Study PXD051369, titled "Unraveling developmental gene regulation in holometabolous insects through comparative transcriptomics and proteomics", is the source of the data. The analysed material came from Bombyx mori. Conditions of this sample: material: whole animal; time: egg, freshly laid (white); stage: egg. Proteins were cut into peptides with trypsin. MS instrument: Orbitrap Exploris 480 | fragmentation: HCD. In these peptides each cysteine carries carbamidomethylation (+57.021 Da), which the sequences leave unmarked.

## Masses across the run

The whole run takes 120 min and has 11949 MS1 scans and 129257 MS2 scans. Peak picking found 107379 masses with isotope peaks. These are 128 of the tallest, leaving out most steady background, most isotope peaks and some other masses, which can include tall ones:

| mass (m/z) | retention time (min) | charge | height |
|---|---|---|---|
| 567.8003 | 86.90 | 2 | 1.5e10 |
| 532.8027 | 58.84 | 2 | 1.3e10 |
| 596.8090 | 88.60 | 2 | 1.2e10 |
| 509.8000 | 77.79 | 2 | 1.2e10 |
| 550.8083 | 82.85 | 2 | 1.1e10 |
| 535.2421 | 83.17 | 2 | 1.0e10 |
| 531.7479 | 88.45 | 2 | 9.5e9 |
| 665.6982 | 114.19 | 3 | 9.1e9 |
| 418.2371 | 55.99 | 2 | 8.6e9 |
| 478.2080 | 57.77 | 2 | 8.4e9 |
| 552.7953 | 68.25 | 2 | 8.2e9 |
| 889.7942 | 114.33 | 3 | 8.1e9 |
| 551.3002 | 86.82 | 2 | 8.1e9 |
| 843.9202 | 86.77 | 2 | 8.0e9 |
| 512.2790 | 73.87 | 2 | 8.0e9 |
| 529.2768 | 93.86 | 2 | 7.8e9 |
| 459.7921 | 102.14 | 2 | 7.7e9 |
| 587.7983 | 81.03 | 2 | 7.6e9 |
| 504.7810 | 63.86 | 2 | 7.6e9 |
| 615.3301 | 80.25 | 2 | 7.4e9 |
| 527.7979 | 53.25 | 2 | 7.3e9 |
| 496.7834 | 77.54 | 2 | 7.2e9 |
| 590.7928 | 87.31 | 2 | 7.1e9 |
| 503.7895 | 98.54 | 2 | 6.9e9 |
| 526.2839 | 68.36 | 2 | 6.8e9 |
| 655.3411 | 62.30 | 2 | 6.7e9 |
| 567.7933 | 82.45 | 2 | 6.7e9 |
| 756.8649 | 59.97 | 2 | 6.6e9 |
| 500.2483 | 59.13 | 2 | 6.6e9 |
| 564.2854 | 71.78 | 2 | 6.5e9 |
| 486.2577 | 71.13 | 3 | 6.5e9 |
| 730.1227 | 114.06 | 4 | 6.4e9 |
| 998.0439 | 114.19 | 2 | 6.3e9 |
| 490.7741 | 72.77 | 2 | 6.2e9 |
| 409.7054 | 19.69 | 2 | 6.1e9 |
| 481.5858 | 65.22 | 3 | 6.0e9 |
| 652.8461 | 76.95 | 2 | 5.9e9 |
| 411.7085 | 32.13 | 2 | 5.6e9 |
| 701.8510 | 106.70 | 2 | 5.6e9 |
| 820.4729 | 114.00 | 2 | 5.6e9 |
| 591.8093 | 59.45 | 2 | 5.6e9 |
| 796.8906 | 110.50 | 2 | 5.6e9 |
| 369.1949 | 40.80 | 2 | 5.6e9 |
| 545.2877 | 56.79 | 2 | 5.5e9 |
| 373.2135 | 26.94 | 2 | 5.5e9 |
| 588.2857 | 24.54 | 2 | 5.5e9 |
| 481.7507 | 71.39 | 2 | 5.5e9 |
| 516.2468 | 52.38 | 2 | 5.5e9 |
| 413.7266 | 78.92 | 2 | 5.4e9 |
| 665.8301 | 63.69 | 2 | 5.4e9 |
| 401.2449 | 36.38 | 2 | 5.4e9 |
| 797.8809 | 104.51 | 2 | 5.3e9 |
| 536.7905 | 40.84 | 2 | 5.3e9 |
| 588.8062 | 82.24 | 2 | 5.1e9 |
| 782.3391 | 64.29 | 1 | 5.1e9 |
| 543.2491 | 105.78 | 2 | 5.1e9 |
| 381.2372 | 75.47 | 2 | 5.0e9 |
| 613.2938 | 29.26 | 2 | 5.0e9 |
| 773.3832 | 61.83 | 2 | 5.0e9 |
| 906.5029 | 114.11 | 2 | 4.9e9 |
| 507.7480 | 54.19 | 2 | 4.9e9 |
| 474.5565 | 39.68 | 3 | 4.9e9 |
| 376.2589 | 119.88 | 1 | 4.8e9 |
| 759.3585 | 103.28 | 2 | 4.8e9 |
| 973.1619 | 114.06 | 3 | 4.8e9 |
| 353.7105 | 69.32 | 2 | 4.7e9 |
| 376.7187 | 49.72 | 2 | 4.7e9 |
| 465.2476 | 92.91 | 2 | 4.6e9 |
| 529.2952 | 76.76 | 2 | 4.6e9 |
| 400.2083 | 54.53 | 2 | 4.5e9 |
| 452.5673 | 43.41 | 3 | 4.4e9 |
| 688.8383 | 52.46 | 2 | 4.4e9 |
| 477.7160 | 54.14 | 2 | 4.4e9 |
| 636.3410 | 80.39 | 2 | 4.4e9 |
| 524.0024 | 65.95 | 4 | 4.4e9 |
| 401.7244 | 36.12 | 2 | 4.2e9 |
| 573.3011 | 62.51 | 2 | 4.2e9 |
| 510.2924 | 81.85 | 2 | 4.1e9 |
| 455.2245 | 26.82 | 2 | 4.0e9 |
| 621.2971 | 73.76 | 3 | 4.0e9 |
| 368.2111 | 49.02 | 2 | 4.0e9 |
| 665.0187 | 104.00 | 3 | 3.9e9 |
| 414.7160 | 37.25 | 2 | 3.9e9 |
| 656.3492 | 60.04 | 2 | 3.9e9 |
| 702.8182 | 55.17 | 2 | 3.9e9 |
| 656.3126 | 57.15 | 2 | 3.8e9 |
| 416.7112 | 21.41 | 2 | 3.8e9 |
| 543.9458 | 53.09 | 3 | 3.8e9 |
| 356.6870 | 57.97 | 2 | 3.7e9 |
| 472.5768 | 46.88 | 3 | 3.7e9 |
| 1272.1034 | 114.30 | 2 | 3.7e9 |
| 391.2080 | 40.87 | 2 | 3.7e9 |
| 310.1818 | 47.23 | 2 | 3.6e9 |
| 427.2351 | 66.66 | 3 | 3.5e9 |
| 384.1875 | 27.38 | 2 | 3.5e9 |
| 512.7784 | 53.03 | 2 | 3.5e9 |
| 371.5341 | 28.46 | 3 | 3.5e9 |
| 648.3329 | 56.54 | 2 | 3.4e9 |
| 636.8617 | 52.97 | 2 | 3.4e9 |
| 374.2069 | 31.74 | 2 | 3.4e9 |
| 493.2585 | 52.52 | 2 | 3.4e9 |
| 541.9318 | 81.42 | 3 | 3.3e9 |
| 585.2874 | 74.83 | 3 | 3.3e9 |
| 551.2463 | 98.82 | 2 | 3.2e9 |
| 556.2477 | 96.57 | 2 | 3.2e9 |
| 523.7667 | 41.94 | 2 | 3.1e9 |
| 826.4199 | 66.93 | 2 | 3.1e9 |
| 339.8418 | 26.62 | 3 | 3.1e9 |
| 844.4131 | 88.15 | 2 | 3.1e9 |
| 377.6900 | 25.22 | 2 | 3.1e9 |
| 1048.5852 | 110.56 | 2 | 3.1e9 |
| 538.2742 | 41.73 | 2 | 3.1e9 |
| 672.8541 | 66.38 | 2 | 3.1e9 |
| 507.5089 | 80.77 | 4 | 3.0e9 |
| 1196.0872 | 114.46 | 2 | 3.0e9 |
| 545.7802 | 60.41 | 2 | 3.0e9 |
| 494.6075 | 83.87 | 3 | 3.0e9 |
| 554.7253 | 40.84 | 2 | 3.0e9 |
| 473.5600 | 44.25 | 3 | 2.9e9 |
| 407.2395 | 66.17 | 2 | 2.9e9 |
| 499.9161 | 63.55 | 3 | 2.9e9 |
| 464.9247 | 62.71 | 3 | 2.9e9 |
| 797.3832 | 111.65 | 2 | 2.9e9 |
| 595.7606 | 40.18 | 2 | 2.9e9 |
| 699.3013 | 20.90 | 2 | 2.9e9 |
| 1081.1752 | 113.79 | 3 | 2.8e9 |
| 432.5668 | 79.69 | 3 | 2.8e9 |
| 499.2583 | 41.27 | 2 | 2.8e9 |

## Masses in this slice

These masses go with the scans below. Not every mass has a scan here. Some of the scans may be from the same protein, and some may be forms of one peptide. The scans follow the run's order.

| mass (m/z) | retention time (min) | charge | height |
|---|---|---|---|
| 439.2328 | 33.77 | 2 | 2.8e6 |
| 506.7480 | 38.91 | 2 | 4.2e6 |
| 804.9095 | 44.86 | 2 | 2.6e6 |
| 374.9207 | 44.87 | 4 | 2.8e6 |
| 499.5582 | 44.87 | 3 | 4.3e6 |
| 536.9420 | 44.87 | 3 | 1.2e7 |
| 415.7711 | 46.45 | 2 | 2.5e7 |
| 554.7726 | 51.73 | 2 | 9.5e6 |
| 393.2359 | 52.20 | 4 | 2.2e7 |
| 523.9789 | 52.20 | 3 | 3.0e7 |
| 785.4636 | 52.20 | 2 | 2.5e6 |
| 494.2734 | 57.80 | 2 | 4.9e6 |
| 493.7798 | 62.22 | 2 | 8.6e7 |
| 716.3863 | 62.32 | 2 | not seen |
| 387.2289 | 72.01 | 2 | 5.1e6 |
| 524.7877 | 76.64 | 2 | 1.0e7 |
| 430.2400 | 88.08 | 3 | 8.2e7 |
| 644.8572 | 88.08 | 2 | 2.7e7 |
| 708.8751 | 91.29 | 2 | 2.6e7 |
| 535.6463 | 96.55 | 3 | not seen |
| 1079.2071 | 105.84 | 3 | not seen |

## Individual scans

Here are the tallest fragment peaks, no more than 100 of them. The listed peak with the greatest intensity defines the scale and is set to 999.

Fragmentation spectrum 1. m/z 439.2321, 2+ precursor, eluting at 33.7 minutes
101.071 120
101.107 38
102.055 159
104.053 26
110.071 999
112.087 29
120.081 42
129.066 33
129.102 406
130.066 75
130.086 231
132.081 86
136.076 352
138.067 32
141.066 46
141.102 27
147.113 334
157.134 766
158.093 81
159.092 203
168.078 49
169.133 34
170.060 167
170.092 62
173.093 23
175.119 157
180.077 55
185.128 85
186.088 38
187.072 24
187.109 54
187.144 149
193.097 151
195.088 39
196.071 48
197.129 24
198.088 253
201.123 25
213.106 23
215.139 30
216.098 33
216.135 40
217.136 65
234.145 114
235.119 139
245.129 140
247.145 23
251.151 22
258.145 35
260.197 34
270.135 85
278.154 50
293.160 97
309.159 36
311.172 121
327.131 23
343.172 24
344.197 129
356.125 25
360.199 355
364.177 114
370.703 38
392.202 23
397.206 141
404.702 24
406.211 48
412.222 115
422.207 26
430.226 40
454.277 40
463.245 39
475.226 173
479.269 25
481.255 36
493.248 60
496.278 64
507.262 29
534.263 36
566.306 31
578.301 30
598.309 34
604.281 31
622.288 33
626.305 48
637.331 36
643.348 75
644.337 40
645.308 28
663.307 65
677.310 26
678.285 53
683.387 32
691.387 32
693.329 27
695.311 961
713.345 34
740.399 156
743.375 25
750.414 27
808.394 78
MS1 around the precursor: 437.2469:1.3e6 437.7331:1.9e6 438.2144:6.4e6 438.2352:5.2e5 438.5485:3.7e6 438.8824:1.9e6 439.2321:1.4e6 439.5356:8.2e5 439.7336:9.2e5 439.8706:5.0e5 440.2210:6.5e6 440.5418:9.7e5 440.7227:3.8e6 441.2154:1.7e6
Hits:
  HPFVYSK (confident, 99%)
Protein: Carbohydrate kinase PfkB domain-containing protein (A0A8R2C701)
Fragment ions: immonium H (110.071), y1-H2O (129.102), immonium Y (136.076), y1 (147.113), y1-NH3 (130.086), y6 (740.399), y3 (397.206), b2 (235.119), PFV internal (344.197), y2 (234.145), b3-H2O (364.177), y5 (643.348), y4 (496.278), b5-H2O (626.305), immonium F (120.081), y2-H2O (216.135), prec-H2O++ (430.226), b4-H2O (463.245), immonium K (101.107), y6++ (370.703), b4 (481.255), b6-H2O (713.345), PFVY internal (507.262)
Likely co-fragmented peptide: KYNYGAETNMK (3+), giving y2 (278.154), b3 (406.211), y4 (493.248), y5 (622.288), y6 (693.329)

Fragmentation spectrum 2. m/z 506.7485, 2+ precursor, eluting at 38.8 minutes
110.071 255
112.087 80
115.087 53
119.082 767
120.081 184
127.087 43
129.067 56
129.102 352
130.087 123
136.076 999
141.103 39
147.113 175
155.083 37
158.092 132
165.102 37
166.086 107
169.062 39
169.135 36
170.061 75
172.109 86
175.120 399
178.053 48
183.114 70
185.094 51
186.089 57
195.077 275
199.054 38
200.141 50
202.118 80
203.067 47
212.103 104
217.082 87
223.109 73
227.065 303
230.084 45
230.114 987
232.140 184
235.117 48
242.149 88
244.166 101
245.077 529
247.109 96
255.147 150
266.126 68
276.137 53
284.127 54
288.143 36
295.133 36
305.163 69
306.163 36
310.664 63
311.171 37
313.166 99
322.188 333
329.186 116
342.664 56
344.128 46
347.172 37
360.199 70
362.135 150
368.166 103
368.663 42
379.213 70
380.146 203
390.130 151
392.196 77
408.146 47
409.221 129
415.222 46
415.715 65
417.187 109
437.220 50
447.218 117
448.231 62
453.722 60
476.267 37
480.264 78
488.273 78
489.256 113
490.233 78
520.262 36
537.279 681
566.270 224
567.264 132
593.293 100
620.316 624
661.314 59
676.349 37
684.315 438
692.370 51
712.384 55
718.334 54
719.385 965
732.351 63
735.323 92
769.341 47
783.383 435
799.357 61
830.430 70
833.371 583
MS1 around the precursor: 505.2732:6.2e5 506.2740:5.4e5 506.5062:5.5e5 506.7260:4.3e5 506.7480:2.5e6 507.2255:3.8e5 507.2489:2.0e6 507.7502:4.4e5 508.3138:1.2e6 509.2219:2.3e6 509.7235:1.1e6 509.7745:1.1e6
Hits:
  TQVM(ox)GASFR (confident, 99%)
Protein: Transaldolase (Q1HPK3)
Fragment ions: b2 (230.114), y7-CH4SO (719.385), y5 (537.279), y6-CH4SO (620.316), y6 (684.315), y7 (783.383), y1 (175.120), y2 (322.188), immonium F (120.081), y1-NH3 (158.092), y3 (409.221), y8-H2O++ (447.218), b3 (329.186), b2-H2O (212.103), immonium R-NH3 (112.087), a2 (202.118), y7++ (392.196), y7-CH4SO++ (360.199), y2-NH3 (305.163), y6-CH4SO++ (310.664), y6++ (342.664), b3-H2O (311.171)

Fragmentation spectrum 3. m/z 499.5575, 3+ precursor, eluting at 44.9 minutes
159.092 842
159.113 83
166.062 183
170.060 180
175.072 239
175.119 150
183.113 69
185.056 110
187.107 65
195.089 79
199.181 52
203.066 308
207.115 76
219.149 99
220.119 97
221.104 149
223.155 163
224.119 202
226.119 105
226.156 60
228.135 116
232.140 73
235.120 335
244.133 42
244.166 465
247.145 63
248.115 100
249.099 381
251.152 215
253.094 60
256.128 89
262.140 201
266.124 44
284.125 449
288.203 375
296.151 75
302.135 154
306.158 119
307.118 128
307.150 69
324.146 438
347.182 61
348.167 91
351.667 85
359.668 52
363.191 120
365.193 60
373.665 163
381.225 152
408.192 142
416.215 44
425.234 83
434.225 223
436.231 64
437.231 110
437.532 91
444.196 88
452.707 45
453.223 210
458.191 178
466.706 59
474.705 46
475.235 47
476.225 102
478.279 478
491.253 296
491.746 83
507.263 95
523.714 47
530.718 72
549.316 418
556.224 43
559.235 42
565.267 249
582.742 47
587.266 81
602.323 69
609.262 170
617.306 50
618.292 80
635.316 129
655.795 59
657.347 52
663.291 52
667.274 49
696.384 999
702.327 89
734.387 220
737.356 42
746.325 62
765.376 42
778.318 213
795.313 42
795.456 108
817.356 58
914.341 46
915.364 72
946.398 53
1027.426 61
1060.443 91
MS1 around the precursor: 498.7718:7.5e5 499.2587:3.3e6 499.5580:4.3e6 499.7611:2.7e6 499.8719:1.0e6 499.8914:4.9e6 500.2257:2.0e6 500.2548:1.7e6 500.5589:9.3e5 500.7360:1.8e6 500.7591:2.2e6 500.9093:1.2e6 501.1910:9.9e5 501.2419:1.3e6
Hits:
  WHLNEDHMATDK (confident, 99%)
Protein: Transaldolase (Q1HPK3)
Fragment ions: immonium W (159.092), b2 (324.146), y5 (565.267), y4 (434.225), b6-NH3 (778.318), y2 (262.140), b7-NH3++ (458.191), b10-H2O++ (609.262), y3 (363.191), b3 (437.231), y11+++ (437.532), y9 (1060.443), y6 (702.327), y6++ (351.667), y10++ (587.266), a2 (296.151), y9++ (530.718), HLN internal (365.193), y11++ (655.795), b7++ (466.706), y7 (817.356), y8 (946.398), b5-NH3 (663.291), b11-NH3++ (667.274), b8-NH3++ (523.714), y4-H2O (416.215), b9-NH3++ (559.235), y2-H2O (244.133)
Likely co-fragmented peptide: DSVFAPHPK (2+), giving b2 (203.066), y2 (244.166), b3 (302.135), y3 (381.225), y4 (478.279), y5 (549.316), y6 (696.384), y7 (795.456)

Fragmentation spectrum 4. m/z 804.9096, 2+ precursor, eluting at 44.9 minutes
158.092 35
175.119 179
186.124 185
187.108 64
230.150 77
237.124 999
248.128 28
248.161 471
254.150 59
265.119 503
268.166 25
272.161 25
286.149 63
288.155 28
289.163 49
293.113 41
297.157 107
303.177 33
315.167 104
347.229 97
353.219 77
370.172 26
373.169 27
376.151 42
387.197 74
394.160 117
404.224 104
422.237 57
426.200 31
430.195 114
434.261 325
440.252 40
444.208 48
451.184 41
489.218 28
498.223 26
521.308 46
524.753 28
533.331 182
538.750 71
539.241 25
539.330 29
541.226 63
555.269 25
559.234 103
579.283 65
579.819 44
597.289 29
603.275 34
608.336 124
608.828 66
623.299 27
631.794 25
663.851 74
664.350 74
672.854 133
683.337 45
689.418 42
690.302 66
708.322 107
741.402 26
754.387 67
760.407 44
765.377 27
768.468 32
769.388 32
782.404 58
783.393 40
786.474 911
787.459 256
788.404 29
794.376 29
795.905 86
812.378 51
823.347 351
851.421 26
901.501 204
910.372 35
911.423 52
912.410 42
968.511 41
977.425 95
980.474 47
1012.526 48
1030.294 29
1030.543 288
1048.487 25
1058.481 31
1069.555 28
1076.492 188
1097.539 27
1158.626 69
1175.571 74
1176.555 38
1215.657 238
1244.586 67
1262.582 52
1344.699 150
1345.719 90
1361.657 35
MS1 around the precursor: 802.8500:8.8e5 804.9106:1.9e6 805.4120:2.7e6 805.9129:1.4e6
Hits:
  TYEGKEDPGVVSVTK (confident, 99%)
Protein: Transaldolase (Q1HPK3)
Fragment ions: a2 (237.124), y8 (786.474), b2 (265.119), y2 (248.161), b7 (823.347), y4 (434.261), y10 (1030.543), y12 (1215.657), y9 (901.501), b10 (1076.492), GK internal (186.124), y5 (533.331), y13 (1344.699), y13++ (672.854), y12++ (608.336), b3 (394.160), GKED internal (430.195), b6 (708.322), EGK-H2O internal (297.157), EGK internal (315.167), y3 (347.229), b9 (977.425), prec-H2O++ (795.905), PGVV internal (353.219), y2-H2O (230.150), y13-NH3++ (664.350), b11 (1175.571), y13-H2O++ (663.851), b10++ (538.750), y11 (1158.626), b12-H2O (1244.586), y14++ (754.387), b6-H2O (690.302), b5 (579.283), VS internal (187.108), PGV internal (254.150), b12 (1262.582), y10-H2O (1012.526), EGKE internal (444.208), y11++ (579.819), y7 (689.418), b3-H2O (376.151), YE internal (293.113), b4 (451.184), PGVVS internal (440.252), b13 (1361.657), y8-H2O (768.468), b10-H2O (1058.481), b9++ (489.218), SVT internal (288.155), KED internal (373.169), b12++ (631.794)

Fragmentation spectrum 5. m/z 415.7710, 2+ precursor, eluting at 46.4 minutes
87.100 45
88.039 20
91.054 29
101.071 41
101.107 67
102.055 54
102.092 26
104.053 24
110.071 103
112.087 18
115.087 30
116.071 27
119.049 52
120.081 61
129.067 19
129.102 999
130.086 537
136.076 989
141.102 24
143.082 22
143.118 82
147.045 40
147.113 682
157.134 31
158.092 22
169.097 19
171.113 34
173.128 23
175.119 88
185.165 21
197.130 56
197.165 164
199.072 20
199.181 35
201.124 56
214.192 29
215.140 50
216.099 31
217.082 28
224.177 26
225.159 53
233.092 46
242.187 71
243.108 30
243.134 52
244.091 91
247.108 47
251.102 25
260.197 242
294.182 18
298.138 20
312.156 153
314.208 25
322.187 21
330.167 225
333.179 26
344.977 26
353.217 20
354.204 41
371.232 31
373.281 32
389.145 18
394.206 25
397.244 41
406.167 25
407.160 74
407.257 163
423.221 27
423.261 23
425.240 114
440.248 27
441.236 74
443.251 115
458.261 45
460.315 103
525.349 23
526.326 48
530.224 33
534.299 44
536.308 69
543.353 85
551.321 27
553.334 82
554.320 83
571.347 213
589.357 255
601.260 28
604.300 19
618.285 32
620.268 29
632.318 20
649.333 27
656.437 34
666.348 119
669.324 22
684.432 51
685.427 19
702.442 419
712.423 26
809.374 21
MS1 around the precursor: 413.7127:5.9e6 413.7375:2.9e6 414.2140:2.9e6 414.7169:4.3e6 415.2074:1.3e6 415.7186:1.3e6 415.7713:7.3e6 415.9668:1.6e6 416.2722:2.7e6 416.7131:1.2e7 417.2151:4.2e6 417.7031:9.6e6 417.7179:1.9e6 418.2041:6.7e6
Hits:
  KLESLIK (fairly confident, 95%)
Protein: Transaldolase (Q1HPK3)
Fragment ions: y1-H2O (129.102), y1 (147.113), y1-NH3 (130.086), y6 (702.442), y5 (589.357), y2 (260.197), LES internal (330.167), b5 (571.347), prec-NH3++ (407.257), LES-H2O internal (312.156), LESL internal (443.251), y4 (460.315), a5 (543.353), b5-NH3 (554.320), b5-H2O (553.334), b4-NH3 (441.236), b2 (242.187), a1 (101.107), immonium E (102.055), b2-NH3 (225.159), b6 (684.432), b4 (458.261), b3-NH3 (354.204), a6 (656.437), y3 (373.281), b3 (371.232), a2 (214.192), b4-H2O (440.248), b2-H2O (224.177), SLI internal (314.208), b3-H2O (353.217)

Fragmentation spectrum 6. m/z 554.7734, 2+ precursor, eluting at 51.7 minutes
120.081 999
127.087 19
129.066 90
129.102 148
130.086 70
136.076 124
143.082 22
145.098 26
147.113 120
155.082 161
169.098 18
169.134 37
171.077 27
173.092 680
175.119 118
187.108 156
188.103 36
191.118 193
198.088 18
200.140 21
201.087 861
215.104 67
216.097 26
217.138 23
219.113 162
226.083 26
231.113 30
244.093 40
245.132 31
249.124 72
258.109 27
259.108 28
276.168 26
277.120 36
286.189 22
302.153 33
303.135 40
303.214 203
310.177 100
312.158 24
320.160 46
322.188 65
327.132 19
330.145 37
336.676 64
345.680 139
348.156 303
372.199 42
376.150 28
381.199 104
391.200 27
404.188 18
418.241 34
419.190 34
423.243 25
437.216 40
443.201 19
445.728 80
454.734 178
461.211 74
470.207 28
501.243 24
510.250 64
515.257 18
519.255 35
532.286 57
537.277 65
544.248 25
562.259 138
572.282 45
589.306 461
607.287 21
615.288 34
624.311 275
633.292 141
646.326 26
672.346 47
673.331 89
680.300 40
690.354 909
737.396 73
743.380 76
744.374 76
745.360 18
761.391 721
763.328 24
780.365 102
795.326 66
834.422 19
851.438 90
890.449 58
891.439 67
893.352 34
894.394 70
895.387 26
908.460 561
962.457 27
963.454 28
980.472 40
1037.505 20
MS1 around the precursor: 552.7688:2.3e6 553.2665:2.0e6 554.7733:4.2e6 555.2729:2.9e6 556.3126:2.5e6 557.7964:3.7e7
Hits:
  GAENISNFTR (confident, 98%)
Protein: Carbohydrate kinase PfkB domain-containing protein (A0A8R2C701)
Fragment ions: immonium F (120.081), y5 (624.311), y1 (175.119), b2 (129.066), y7 (851.438), y6 (737.396), y4 (537.277), y8-NH3 (963.454), b3 (258.109), y2 (276.168), y5-NH3 (607.287)

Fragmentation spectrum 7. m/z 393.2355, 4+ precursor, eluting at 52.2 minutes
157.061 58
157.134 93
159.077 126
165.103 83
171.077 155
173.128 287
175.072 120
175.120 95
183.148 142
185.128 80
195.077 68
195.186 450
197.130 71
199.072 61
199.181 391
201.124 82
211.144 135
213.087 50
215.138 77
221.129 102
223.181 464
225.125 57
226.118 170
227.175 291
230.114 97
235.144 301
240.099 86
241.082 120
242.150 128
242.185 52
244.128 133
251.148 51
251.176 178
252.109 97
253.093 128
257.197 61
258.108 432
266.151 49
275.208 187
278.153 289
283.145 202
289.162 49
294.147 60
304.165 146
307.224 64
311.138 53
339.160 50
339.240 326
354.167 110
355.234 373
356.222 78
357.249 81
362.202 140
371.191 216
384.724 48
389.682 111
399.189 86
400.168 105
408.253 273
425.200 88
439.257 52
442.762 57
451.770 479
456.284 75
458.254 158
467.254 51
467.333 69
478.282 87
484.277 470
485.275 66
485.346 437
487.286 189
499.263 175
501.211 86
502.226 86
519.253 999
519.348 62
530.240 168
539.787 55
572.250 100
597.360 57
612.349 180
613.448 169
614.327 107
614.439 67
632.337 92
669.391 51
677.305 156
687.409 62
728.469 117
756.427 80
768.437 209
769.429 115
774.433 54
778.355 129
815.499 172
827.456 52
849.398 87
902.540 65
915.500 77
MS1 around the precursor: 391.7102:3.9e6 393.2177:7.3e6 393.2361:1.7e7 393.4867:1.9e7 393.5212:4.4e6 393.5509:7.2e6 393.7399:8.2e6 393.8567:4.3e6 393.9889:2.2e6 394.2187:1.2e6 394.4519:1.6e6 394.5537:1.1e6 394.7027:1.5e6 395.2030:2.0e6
Hits:
  LLQELASSDKPLKK (confident, 99%)
Protein: Transaldolase (Q1HPK3)
Fragment ions: y8++ (451.770), b4 (484.277), y4 (485.346), a2 (199.181), b3 (355.234), KPL internal (339.240), b2 (227.175), y7++ (408.253), LQE internal (371.191), y9++ (487.286), y2 (275.208), y7 (815.499), y6 (728.469), y9-H2O++ (478.282), y6-NH3++ (356.222), a4 (456.284), y4-H2O (467.333), y8 (902.540), y5++ (307.224), y2-H2O (257.197), y8-H2O++ (442.762), b5 (597.360), b4-NH3 (467.254)
Likely co-fragmented peptide: ESLATFHDMK (3+), giving y2 (278.153), y4 (530.240), y5 (677.305), y6 (778.355), y7 (849.398)

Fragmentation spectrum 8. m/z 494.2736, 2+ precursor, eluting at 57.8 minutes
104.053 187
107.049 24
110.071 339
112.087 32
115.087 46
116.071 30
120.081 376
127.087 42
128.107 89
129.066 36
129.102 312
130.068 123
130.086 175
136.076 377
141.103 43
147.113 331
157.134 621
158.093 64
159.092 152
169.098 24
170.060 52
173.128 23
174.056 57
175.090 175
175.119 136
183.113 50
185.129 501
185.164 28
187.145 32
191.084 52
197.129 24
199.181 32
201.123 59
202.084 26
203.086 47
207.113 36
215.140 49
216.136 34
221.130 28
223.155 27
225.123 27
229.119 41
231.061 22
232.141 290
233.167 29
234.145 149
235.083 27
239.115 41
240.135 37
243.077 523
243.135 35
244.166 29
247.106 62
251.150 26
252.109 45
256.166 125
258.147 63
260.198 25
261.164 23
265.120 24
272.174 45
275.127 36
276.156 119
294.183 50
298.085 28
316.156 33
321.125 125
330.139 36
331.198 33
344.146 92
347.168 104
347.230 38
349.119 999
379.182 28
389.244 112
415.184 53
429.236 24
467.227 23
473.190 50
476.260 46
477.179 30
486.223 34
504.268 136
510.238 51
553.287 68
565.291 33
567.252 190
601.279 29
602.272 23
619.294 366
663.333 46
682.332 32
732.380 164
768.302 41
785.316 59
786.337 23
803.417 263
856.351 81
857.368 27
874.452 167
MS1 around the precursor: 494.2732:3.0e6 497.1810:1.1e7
Hits:
  LAALN(deam)DIEK (confident, 99%)
Protein: Transaldolase (Q1HPK3)
Fragment ions: a2 (157.134), b2 (185.129), y5 (619.294), y1 (147.113), y1-H2O (129.102), y7 (803.417), y1-NH3 (130.086), y8 (874.452), y6 (732.380), y4 (504.268), b3 (256.166), y2 (276.156), y3 (389.244), LN(deam)D internal (344.146), y2-H2O (258.147), ALN(deam)D internal (415.184), N(deam)DIE internal (473.190), y5-H2O (601.279), y5-NH3 (602.272)

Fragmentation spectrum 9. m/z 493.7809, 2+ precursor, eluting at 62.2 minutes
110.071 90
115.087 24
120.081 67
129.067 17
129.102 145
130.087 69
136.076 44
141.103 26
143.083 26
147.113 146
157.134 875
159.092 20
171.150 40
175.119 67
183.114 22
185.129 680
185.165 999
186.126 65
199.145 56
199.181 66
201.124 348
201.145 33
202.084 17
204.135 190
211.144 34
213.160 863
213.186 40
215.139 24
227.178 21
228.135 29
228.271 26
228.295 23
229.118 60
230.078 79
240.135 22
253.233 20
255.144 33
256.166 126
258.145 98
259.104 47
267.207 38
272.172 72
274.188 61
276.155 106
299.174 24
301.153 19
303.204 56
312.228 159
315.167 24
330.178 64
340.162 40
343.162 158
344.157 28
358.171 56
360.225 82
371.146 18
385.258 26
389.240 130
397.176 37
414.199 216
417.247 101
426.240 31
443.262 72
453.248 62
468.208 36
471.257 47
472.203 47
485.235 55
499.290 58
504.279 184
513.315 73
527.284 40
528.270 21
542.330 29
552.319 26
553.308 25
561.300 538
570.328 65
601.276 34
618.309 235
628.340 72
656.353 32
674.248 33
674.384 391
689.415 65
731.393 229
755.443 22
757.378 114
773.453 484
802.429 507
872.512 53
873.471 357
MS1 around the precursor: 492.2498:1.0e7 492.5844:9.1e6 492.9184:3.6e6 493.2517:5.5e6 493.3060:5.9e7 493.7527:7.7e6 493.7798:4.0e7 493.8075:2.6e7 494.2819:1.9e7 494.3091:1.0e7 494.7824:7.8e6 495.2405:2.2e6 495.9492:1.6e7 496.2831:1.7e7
Compared with scan 8, the neutral mass is about 0.99 Da lighter. Shared peaks include that scan's b2, b3, y1, y2 and y3. Moved by the same mass: that scan's y5 to 618.309, y6 to 731.393, y7 to 802.429, y8 to 873.471.
Hits:
  LAALNDIEK (confident, 99%)
Protein: Transaldolase (Q1HPK3)
Fragment ions: a2 (157.134), b2 (185.129), y7 (802.429), y8 (873.471), y5 (618.309), y6 (731.393), ALND internal (414.199), LND internal (343.162), y1 (147.113), y1-H2O (129.102), y3 (389.240), b3 (256.166), y2 (276.155), y2-H2O (258.145), y1-NH3 (130.087), NDIE internal (472.203), ALN internal (299.174)

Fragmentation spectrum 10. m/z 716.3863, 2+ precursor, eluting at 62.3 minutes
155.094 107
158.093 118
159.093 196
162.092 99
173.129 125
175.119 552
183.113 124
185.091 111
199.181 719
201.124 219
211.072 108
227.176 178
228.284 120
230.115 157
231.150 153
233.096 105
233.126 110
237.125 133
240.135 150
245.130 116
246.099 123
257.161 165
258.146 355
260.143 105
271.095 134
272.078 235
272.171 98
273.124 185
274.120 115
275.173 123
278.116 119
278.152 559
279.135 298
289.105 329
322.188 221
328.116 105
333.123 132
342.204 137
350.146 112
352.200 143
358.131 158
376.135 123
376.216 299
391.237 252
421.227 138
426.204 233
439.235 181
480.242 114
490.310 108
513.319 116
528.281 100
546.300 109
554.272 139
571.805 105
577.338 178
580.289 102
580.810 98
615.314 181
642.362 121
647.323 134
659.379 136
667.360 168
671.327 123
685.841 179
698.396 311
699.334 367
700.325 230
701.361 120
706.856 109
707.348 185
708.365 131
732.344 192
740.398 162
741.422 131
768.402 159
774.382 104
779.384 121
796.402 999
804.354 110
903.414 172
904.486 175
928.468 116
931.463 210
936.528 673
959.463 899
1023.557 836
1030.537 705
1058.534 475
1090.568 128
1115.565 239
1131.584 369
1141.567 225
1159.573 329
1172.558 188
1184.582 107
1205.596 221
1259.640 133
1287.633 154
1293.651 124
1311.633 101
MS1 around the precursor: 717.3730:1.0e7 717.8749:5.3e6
Hits:
  ILDWYVEHTKK (fairly confident, 90%)
Protein: Transaldolase (Q1HPK3)
Fragment ions: a2 (199.181), y9 (1205.596), immonium W (159.093), b2 (227.176), y7 (904.486), b3 (342.204), y6 (741.422), y8 (1090.568), y5 (642.362), y4 (513.319), b4 (528.281)
Likely co-fragmented peptide: RYAYIEYVTQK (2+), giving y2 (275.173), b4 (554.272), b5 (667.360), b6 (796.402), b7 (959.463), b8 (1058.534), b9 (1159.573), b10 (1287.633)

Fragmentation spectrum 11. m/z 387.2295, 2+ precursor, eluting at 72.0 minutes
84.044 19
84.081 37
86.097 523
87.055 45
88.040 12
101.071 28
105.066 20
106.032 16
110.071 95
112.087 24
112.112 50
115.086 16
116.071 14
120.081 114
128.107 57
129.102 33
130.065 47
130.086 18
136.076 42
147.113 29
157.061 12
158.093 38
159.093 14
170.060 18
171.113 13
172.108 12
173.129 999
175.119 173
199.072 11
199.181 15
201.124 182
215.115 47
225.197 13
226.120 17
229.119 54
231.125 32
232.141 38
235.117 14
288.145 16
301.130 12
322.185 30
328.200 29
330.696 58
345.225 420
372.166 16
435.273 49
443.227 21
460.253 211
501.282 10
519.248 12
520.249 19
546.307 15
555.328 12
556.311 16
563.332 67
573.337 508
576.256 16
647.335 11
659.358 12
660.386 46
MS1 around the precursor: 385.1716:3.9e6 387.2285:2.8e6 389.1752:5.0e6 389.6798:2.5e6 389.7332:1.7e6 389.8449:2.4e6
Hits:
  SILDIGR (fairly confident, 95%)
Protein: Carbohydrate kinase PfkB domain-containing protein (A0A8R2C701)
Fragment ions: a2 (173.129), immonium L/I (86.097), y5 (573.337), y3 (345.225), y4 (460.253), b2 (201.124), y1 (175.119), LD internal (229.119), y2-NH3 (215.115), y1-NH3 (158.093), y2 (232.141), y3-NH3 (328.200), immonium R-NH3 (112.087), y4-NH3 (443.227), y5-NH3 (556.311), IG internal (171.113), y5-H2O (555.328), immonium D (88.040)

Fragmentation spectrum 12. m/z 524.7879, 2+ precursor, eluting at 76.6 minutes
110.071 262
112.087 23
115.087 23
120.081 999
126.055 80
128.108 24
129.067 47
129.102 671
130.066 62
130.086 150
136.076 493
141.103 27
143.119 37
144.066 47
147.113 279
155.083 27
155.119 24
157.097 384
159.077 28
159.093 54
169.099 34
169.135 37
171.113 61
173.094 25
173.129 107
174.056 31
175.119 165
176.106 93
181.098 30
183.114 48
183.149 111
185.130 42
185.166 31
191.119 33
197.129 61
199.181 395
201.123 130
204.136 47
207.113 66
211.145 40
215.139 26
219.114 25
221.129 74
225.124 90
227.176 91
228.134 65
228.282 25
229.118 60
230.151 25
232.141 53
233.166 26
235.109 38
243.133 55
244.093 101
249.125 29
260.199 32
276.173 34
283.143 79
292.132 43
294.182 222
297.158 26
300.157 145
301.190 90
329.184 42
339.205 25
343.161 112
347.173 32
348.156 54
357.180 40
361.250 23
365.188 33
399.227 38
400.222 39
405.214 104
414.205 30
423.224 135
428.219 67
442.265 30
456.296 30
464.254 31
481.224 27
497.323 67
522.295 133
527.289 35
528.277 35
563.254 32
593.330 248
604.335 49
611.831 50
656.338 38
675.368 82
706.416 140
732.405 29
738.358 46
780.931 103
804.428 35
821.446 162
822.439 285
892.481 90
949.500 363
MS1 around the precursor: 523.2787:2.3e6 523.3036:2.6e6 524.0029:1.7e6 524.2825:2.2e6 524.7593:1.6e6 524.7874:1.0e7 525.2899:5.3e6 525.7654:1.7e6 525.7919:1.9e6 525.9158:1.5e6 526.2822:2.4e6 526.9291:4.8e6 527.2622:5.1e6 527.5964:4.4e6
Hits:
  VGADIAVEFK (confident, 99%)
Protein: Carbohydrate kinase PfkB domain-containing protein (A0A8R2C701)
Fragment ions: immonium F (120.081), a2 (129.102), b2 (157.097), y9 (949.500), y1 (147.113), y5 (593.330), y2 (294.182), y7 (821.446), y1-NH3 (130.086), ADI internal (300.157), y6 (706.416), y3 (423.224), y4 (522.295), DI-CO internal (201.123), b4 (343.161), y3-H2O (405.214), GAD internal (244.093), y8 (892.481), b3 (228.134), AV internal (171.113), DI internal (229.118), GA internal (129.067), IA internal (185.130), GADI internal (357.180), DIAV internal (399.227), AV-CO internal (143.119), b6 (527.289), y2-H2O (276.173)

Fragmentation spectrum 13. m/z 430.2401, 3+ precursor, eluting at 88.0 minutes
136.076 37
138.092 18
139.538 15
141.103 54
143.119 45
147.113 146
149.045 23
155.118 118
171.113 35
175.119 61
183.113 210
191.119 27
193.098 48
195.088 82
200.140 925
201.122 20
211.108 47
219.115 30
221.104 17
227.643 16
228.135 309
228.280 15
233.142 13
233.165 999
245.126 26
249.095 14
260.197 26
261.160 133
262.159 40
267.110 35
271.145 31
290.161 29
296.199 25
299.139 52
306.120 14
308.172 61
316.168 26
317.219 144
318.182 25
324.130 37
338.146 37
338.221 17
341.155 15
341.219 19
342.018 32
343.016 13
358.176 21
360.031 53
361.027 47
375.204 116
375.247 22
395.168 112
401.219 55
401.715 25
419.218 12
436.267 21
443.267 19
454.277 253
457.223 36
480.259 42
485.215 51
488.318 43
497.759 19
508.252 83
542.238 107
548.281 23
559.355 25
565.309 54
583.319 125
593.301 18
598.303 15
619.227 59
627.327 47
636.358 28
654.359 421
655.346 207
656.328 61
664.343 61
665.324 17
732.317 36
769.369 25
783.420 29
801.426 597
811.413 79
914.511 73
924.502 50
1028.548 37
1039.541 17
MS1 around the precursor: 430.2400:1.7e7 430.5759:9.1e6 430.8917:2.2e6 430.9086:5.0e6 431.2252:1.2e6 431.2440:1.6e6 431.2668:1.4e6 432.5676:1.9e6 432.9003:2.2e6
Hits:
  FINLFAEHGIK (confident, 99%)
Protein: Transaldolase (Q1HPK3)
Fragment ions: a2 (233.165), IN-CO internal (200.140), y7 (801.426), y6 (654.359), IN internal (228.135), y4 (454.277), y1 (147.113), y3 (317.219), b2 (261.160), y5 (583.319), b3 (375.204), AEHG internal (395.168), HG internal (195.088), y8 (914.511), HGI internal (308.172), y7++ (401.219), y5-H2O (565.309), FAEH internal (485.215), GI-CO internal (143.119), AEH internal (338.146), y9 (1028.548), EHG internal (324.130), GI internal (171.113), EH internal (267.110), FA internal (219.115), y7-H2O (783.420), FA-CO internal (191.119), y2 (260.197), b3-NH3 (358.176), y4-H2O (436.267), INL internal (341.219), y4++ (227.643), EHG-H2O internal (306.120)

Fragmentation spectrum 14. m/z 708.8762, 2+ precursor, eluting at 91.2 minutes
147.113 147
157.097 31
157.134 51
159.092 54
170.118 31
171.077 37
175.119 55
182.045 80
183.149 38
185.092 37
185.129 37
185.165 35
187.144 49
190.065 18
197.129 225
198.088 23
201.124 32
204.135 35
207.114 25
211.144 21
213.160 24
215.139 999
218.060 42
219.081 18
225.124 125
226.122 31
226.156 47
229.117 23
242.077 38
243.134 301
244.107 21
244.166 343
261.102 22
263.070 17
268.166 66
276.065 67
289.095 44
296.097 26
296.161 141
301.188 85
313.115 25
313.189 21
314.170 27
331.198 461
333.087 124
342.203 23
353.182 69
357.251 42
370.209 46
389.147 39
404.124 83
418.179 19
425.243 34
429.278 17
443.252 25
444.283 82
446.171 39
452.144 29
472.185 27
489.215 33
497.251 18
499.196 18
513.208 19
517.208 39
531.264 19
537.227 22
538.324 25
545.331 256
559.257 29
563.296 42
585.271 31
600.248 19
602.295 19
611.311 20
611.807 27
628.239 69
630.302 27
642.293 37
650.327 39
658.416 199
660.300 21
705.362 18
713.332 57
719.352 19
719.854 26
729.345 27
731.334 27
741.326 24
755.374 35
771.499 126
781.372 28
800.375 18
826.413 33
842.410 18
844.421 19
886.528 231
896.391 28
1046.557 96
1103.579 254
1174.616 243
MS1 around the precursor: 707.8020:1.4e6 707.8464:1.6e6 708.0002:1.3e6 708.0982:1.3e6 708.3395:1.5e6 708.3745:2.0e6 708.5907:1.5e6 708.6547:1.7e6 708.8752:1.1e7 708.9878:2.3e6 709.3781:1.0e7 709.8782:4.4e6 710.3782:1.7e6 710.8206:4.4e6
Hits:
  ELAGCDLLTISPK (confident, 99%)
Protein: Transaldolase (Q1HPK3)
Fragment ions: a2 (215.139), y3 (331.198), y2 (244.166), b2 (243.134), y5 (545.331), y10 (1103.579), y11 (1174.616), y8 (886.528), y6 (658.416), y1 (147.113), b3-H2O (296.161), y7 (771.499), b2-H2O (225.124), GCD internal (333.087), y9 (1046.557), AGCD internal (404.124), y4 (444.283), b6-H2O (628.239), b4-H2O (353.182), CD internal (276.065), LA-CO internal (157.134), y2-H2O (226.156), AGC internal (289.095), GC internal (218.060), GCDL internal (446.171), CDL internal (389.147), SP internal (185.092), LA internal (185.129), IS internal (201.124), SP-CO internal (157.097), b3 (314.170), DLLT internal (443.252), b7-H2O (741.326), DLL internal (342.203), DL internal (229.117), y3-H2O (313.189), b5-H2O (513.208), GC-CO internal (190.065)

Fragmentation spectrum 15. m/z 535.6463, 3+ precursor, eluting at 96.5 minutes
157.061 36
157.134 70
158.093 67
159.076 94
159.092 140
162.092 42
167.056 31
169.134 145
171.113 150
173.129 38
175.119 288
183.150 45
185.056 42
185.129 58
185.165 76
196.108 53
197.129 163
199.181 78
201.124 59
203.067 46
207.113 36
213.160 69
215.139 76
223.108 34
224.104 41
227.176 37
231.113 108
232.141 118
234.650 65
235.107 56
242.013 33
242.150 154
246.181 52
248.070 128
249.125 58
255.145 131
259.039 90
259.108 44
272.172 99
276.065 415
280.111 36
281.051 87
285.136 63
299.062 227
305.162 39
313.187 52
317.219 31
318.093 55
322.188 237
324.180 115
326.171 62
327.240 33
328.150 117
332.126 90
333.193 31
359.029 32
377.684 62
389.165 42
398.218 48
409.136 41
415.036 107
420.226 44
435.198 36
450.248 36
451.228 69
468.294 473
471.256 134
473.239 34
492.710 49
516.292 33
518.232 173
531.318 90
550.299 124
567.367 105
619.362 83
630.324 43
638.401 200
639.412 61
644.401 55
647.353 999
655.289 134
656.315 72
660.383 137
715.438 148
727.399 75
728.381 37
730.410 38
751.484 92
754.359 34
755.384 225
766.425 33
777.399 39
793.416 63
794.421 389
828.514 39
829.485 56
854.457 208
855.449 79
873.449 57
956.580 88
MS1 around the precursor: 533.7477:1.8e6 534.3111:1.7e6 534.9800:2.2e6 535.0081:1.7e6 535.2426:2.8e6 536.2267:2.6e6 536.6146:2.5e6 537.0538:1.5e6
Hits:
  FHLNSGVVIAVPVPR (confident, 99%)
Protein: Carbohydrate kinase PfkB domain-containing protein (A0A8R2C701)
Fragment ions: y4 (468.294), y1 (175.119), b7 (755.384), b8 (854.457), y6 (638.401), y2-NH3 (255.145), y5 (567.367), y2 (272.172), y7 (751.484), b6 (656.315), y1-NH3 (158.093), y4++ (234.650), b2 (285.136), b3 (398.218)
Likely co-fragmented peptide: DCFPVEFR (2+), giving b2 (276.065), y2 (322.188), y3 (451.228), y4 (550.299), y5 (647.353), y6 (794.421)

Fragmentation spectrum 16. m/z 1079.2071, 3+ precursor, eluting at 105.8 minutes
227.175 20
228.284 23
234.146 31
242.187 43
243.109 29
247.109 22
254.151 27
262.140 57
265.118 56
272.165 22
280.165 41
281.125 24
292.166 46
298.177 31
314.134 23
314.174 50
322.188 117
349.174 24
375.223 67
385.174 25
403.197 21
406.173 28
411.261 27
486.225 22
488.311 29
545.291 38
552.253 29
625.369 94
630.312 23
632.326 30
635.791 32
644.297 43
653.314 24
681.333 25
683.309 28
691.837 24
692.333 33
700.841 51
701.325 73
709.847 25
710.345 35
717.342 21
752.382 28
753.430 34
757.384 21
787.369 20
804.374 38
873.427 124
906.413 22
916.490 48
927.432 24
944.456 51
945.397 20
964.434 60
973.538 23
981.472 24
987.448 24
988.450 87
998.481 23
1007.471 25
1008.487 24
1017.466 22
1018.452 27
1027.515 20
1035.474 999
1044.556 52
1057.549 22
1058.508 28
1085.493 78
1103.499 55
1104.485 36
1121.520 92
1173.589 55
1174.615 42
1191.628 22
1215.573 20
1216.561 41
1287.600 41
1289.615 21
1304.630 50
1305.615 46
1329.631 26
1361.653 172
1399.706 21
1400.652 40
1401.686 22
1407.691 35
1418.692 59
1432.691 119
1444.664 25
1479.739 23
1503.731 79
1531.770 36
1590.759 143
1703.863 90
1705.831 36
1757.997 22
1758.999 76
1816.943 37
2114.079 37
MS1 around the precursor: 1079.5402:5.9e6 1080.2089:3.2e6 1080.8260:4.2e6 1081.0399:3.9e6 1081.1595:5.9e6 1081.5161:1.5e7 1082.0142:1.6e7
Hits:
  EYKPTDATTNPSLILSAAGMEQYQHILDK as its M+1 isotope (confident, 99%)
Protein: Transaldolase (Q1HPK3)
Fragment ions: y11 (1361.653), y14 (1590.759), y12 (1432.691), y5 (625.369), b10 (1121.520), y15 (1703.863), y13 (1503.731), b13-NH3++ (701.325), y3 (375.223), b13 (1418.692), y2 (262.140), a2 (265.118), b10-H2O (1103.499), y9 (1173.589), y8 (1044.556), b13-H2O++ (700.841), y10 (1304.630), y7 (916.490), YK internal (292.166), b12 (1305.615), b12-H2O++ (644.297), PSL-H2O internal (280.165), b12-H2O (1287.600), b13-H2O (1400.652), y19 (2114.079), y16 (1816.943), b14 (1531.770), b10-NH3 (1104.485), b13++ M+1 (710.345), y26++ (1407.691), y6 (753.430), PSL internal (298.177), y4 (488.311), b10-H2O++ (552.253), y13++ (752.382), PSLI internal (411.261), b13++ (709.847), y11++ (681.333), PTDA internal (385.174), b9 (1007.471), b12++ (653.314), PTD internal (314.134), y19++ (1057.549), PTDAT internal (486.225), b8 (906.413), b7++ (403.197), b14-H2O++ (757.384), y8-NH3 (1027.515), b7-H2O (787.369), LI internal (227.175)

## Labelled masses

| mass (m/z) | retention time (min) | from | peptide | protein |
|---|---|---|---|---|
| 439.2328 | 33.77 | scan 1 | HPFVYSK | Carbohydrate kinase PfkB domain-containing protein (A0A8R2C701) |
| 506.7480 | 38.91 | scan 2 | TQVM(ox)GASFR | Transaldolase (Q1HPK3) |
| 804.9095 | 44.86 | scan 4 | TYEGKEDPGVVSVTK | Transaldolase (Q1HPK3) |
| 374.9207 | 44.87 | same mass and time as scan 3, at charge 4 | WHLNEDHMATDK | Transaldolase (Q1HPK3) |
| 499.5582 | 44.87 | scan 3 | WHLNEDHMATDK | Transaldolase (Q1HPK3) |
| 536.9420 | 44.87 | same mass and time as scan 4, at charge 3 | TYEGKEDPGVVSVTK | Transaldolase (Q1HPK3) |
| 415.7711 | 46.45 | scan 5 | KLESLIK | Transaldolase (Q1HPK3) |
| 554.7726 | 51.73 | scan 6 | GAENISNFTR | Carbohydrate kinase PfkB domain-containing protein (A0A8R2C701) |
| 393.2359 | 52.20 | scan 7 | LLQELASSDKPLKK | Transaldolase (Q1HPK3) |
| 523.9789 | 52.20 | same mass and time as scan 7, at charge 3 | LLQELASSDKPLKK | Transaldolase (Q1HPK3) |
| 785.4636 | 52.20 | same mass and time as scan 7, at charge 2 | LLQELASSDKPLKK | Transaldolase (Q1HPK3) |
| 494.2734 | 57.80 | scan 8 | LAALN(deam)DIEK | Transaldolase (Q1HPK3) |
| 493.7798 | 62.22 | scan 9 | LAALNDIEK | Transaldolase (Q1HPK3) |
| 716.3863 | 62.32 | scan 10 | ILDWYVEHTKK | Transaldolase (Q1HPK3) |
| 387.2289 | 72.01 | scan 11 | SILDIGR | Carbohydrate kinase PfkB domain-containing protein (A0A8R2C701) |
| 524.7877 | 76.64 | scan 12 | VGADIAVEFK | Carbohydrate kinase PfkB domain-containing protein (A0A8R2C701) |
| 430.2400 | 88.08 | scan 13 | FINLFAEHGIK | Transaldolase (Q1HPK3) |
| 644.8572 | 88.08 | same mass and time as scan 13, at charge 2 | FINLFAEHGIK | Transaldolase (Q1HPK3) |
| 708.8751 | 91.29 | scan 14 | ELAGCDLLTISPK | Transaldolase (Q1HPK3) |
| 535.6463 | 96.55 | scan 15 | FHLNSGVVIAVPVPR | Carbohydrate kinase PfkB domain-containing protein (A0A8R2C701) |
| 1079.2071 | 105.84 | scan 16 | EYKPTDATTNPSLILSAAGMEQYQHILDK as its M+1 isotope | Transaldolase (Q1HPK3) |

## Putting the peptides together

- Scans 1, 6, 11, 12 and 15: 5 peptides of Carbohydrate kinase PfkB domain-containing protein (A0A8R2C701). These scans cover residues 79-85, 236-242, 295-309, 369-378 and 396-405 of its 754 residues.
- Scans 2, 3, 4, 5, 7, 8, 9, 10, 13, 14 and 16: 10 peptides of Transaldolase (Q1HPK3). These scans cover residues 36-64, 125-135, 193-218, 230-238, 245-271, 277-285, 295-306 and 320-326 of its 332 residues.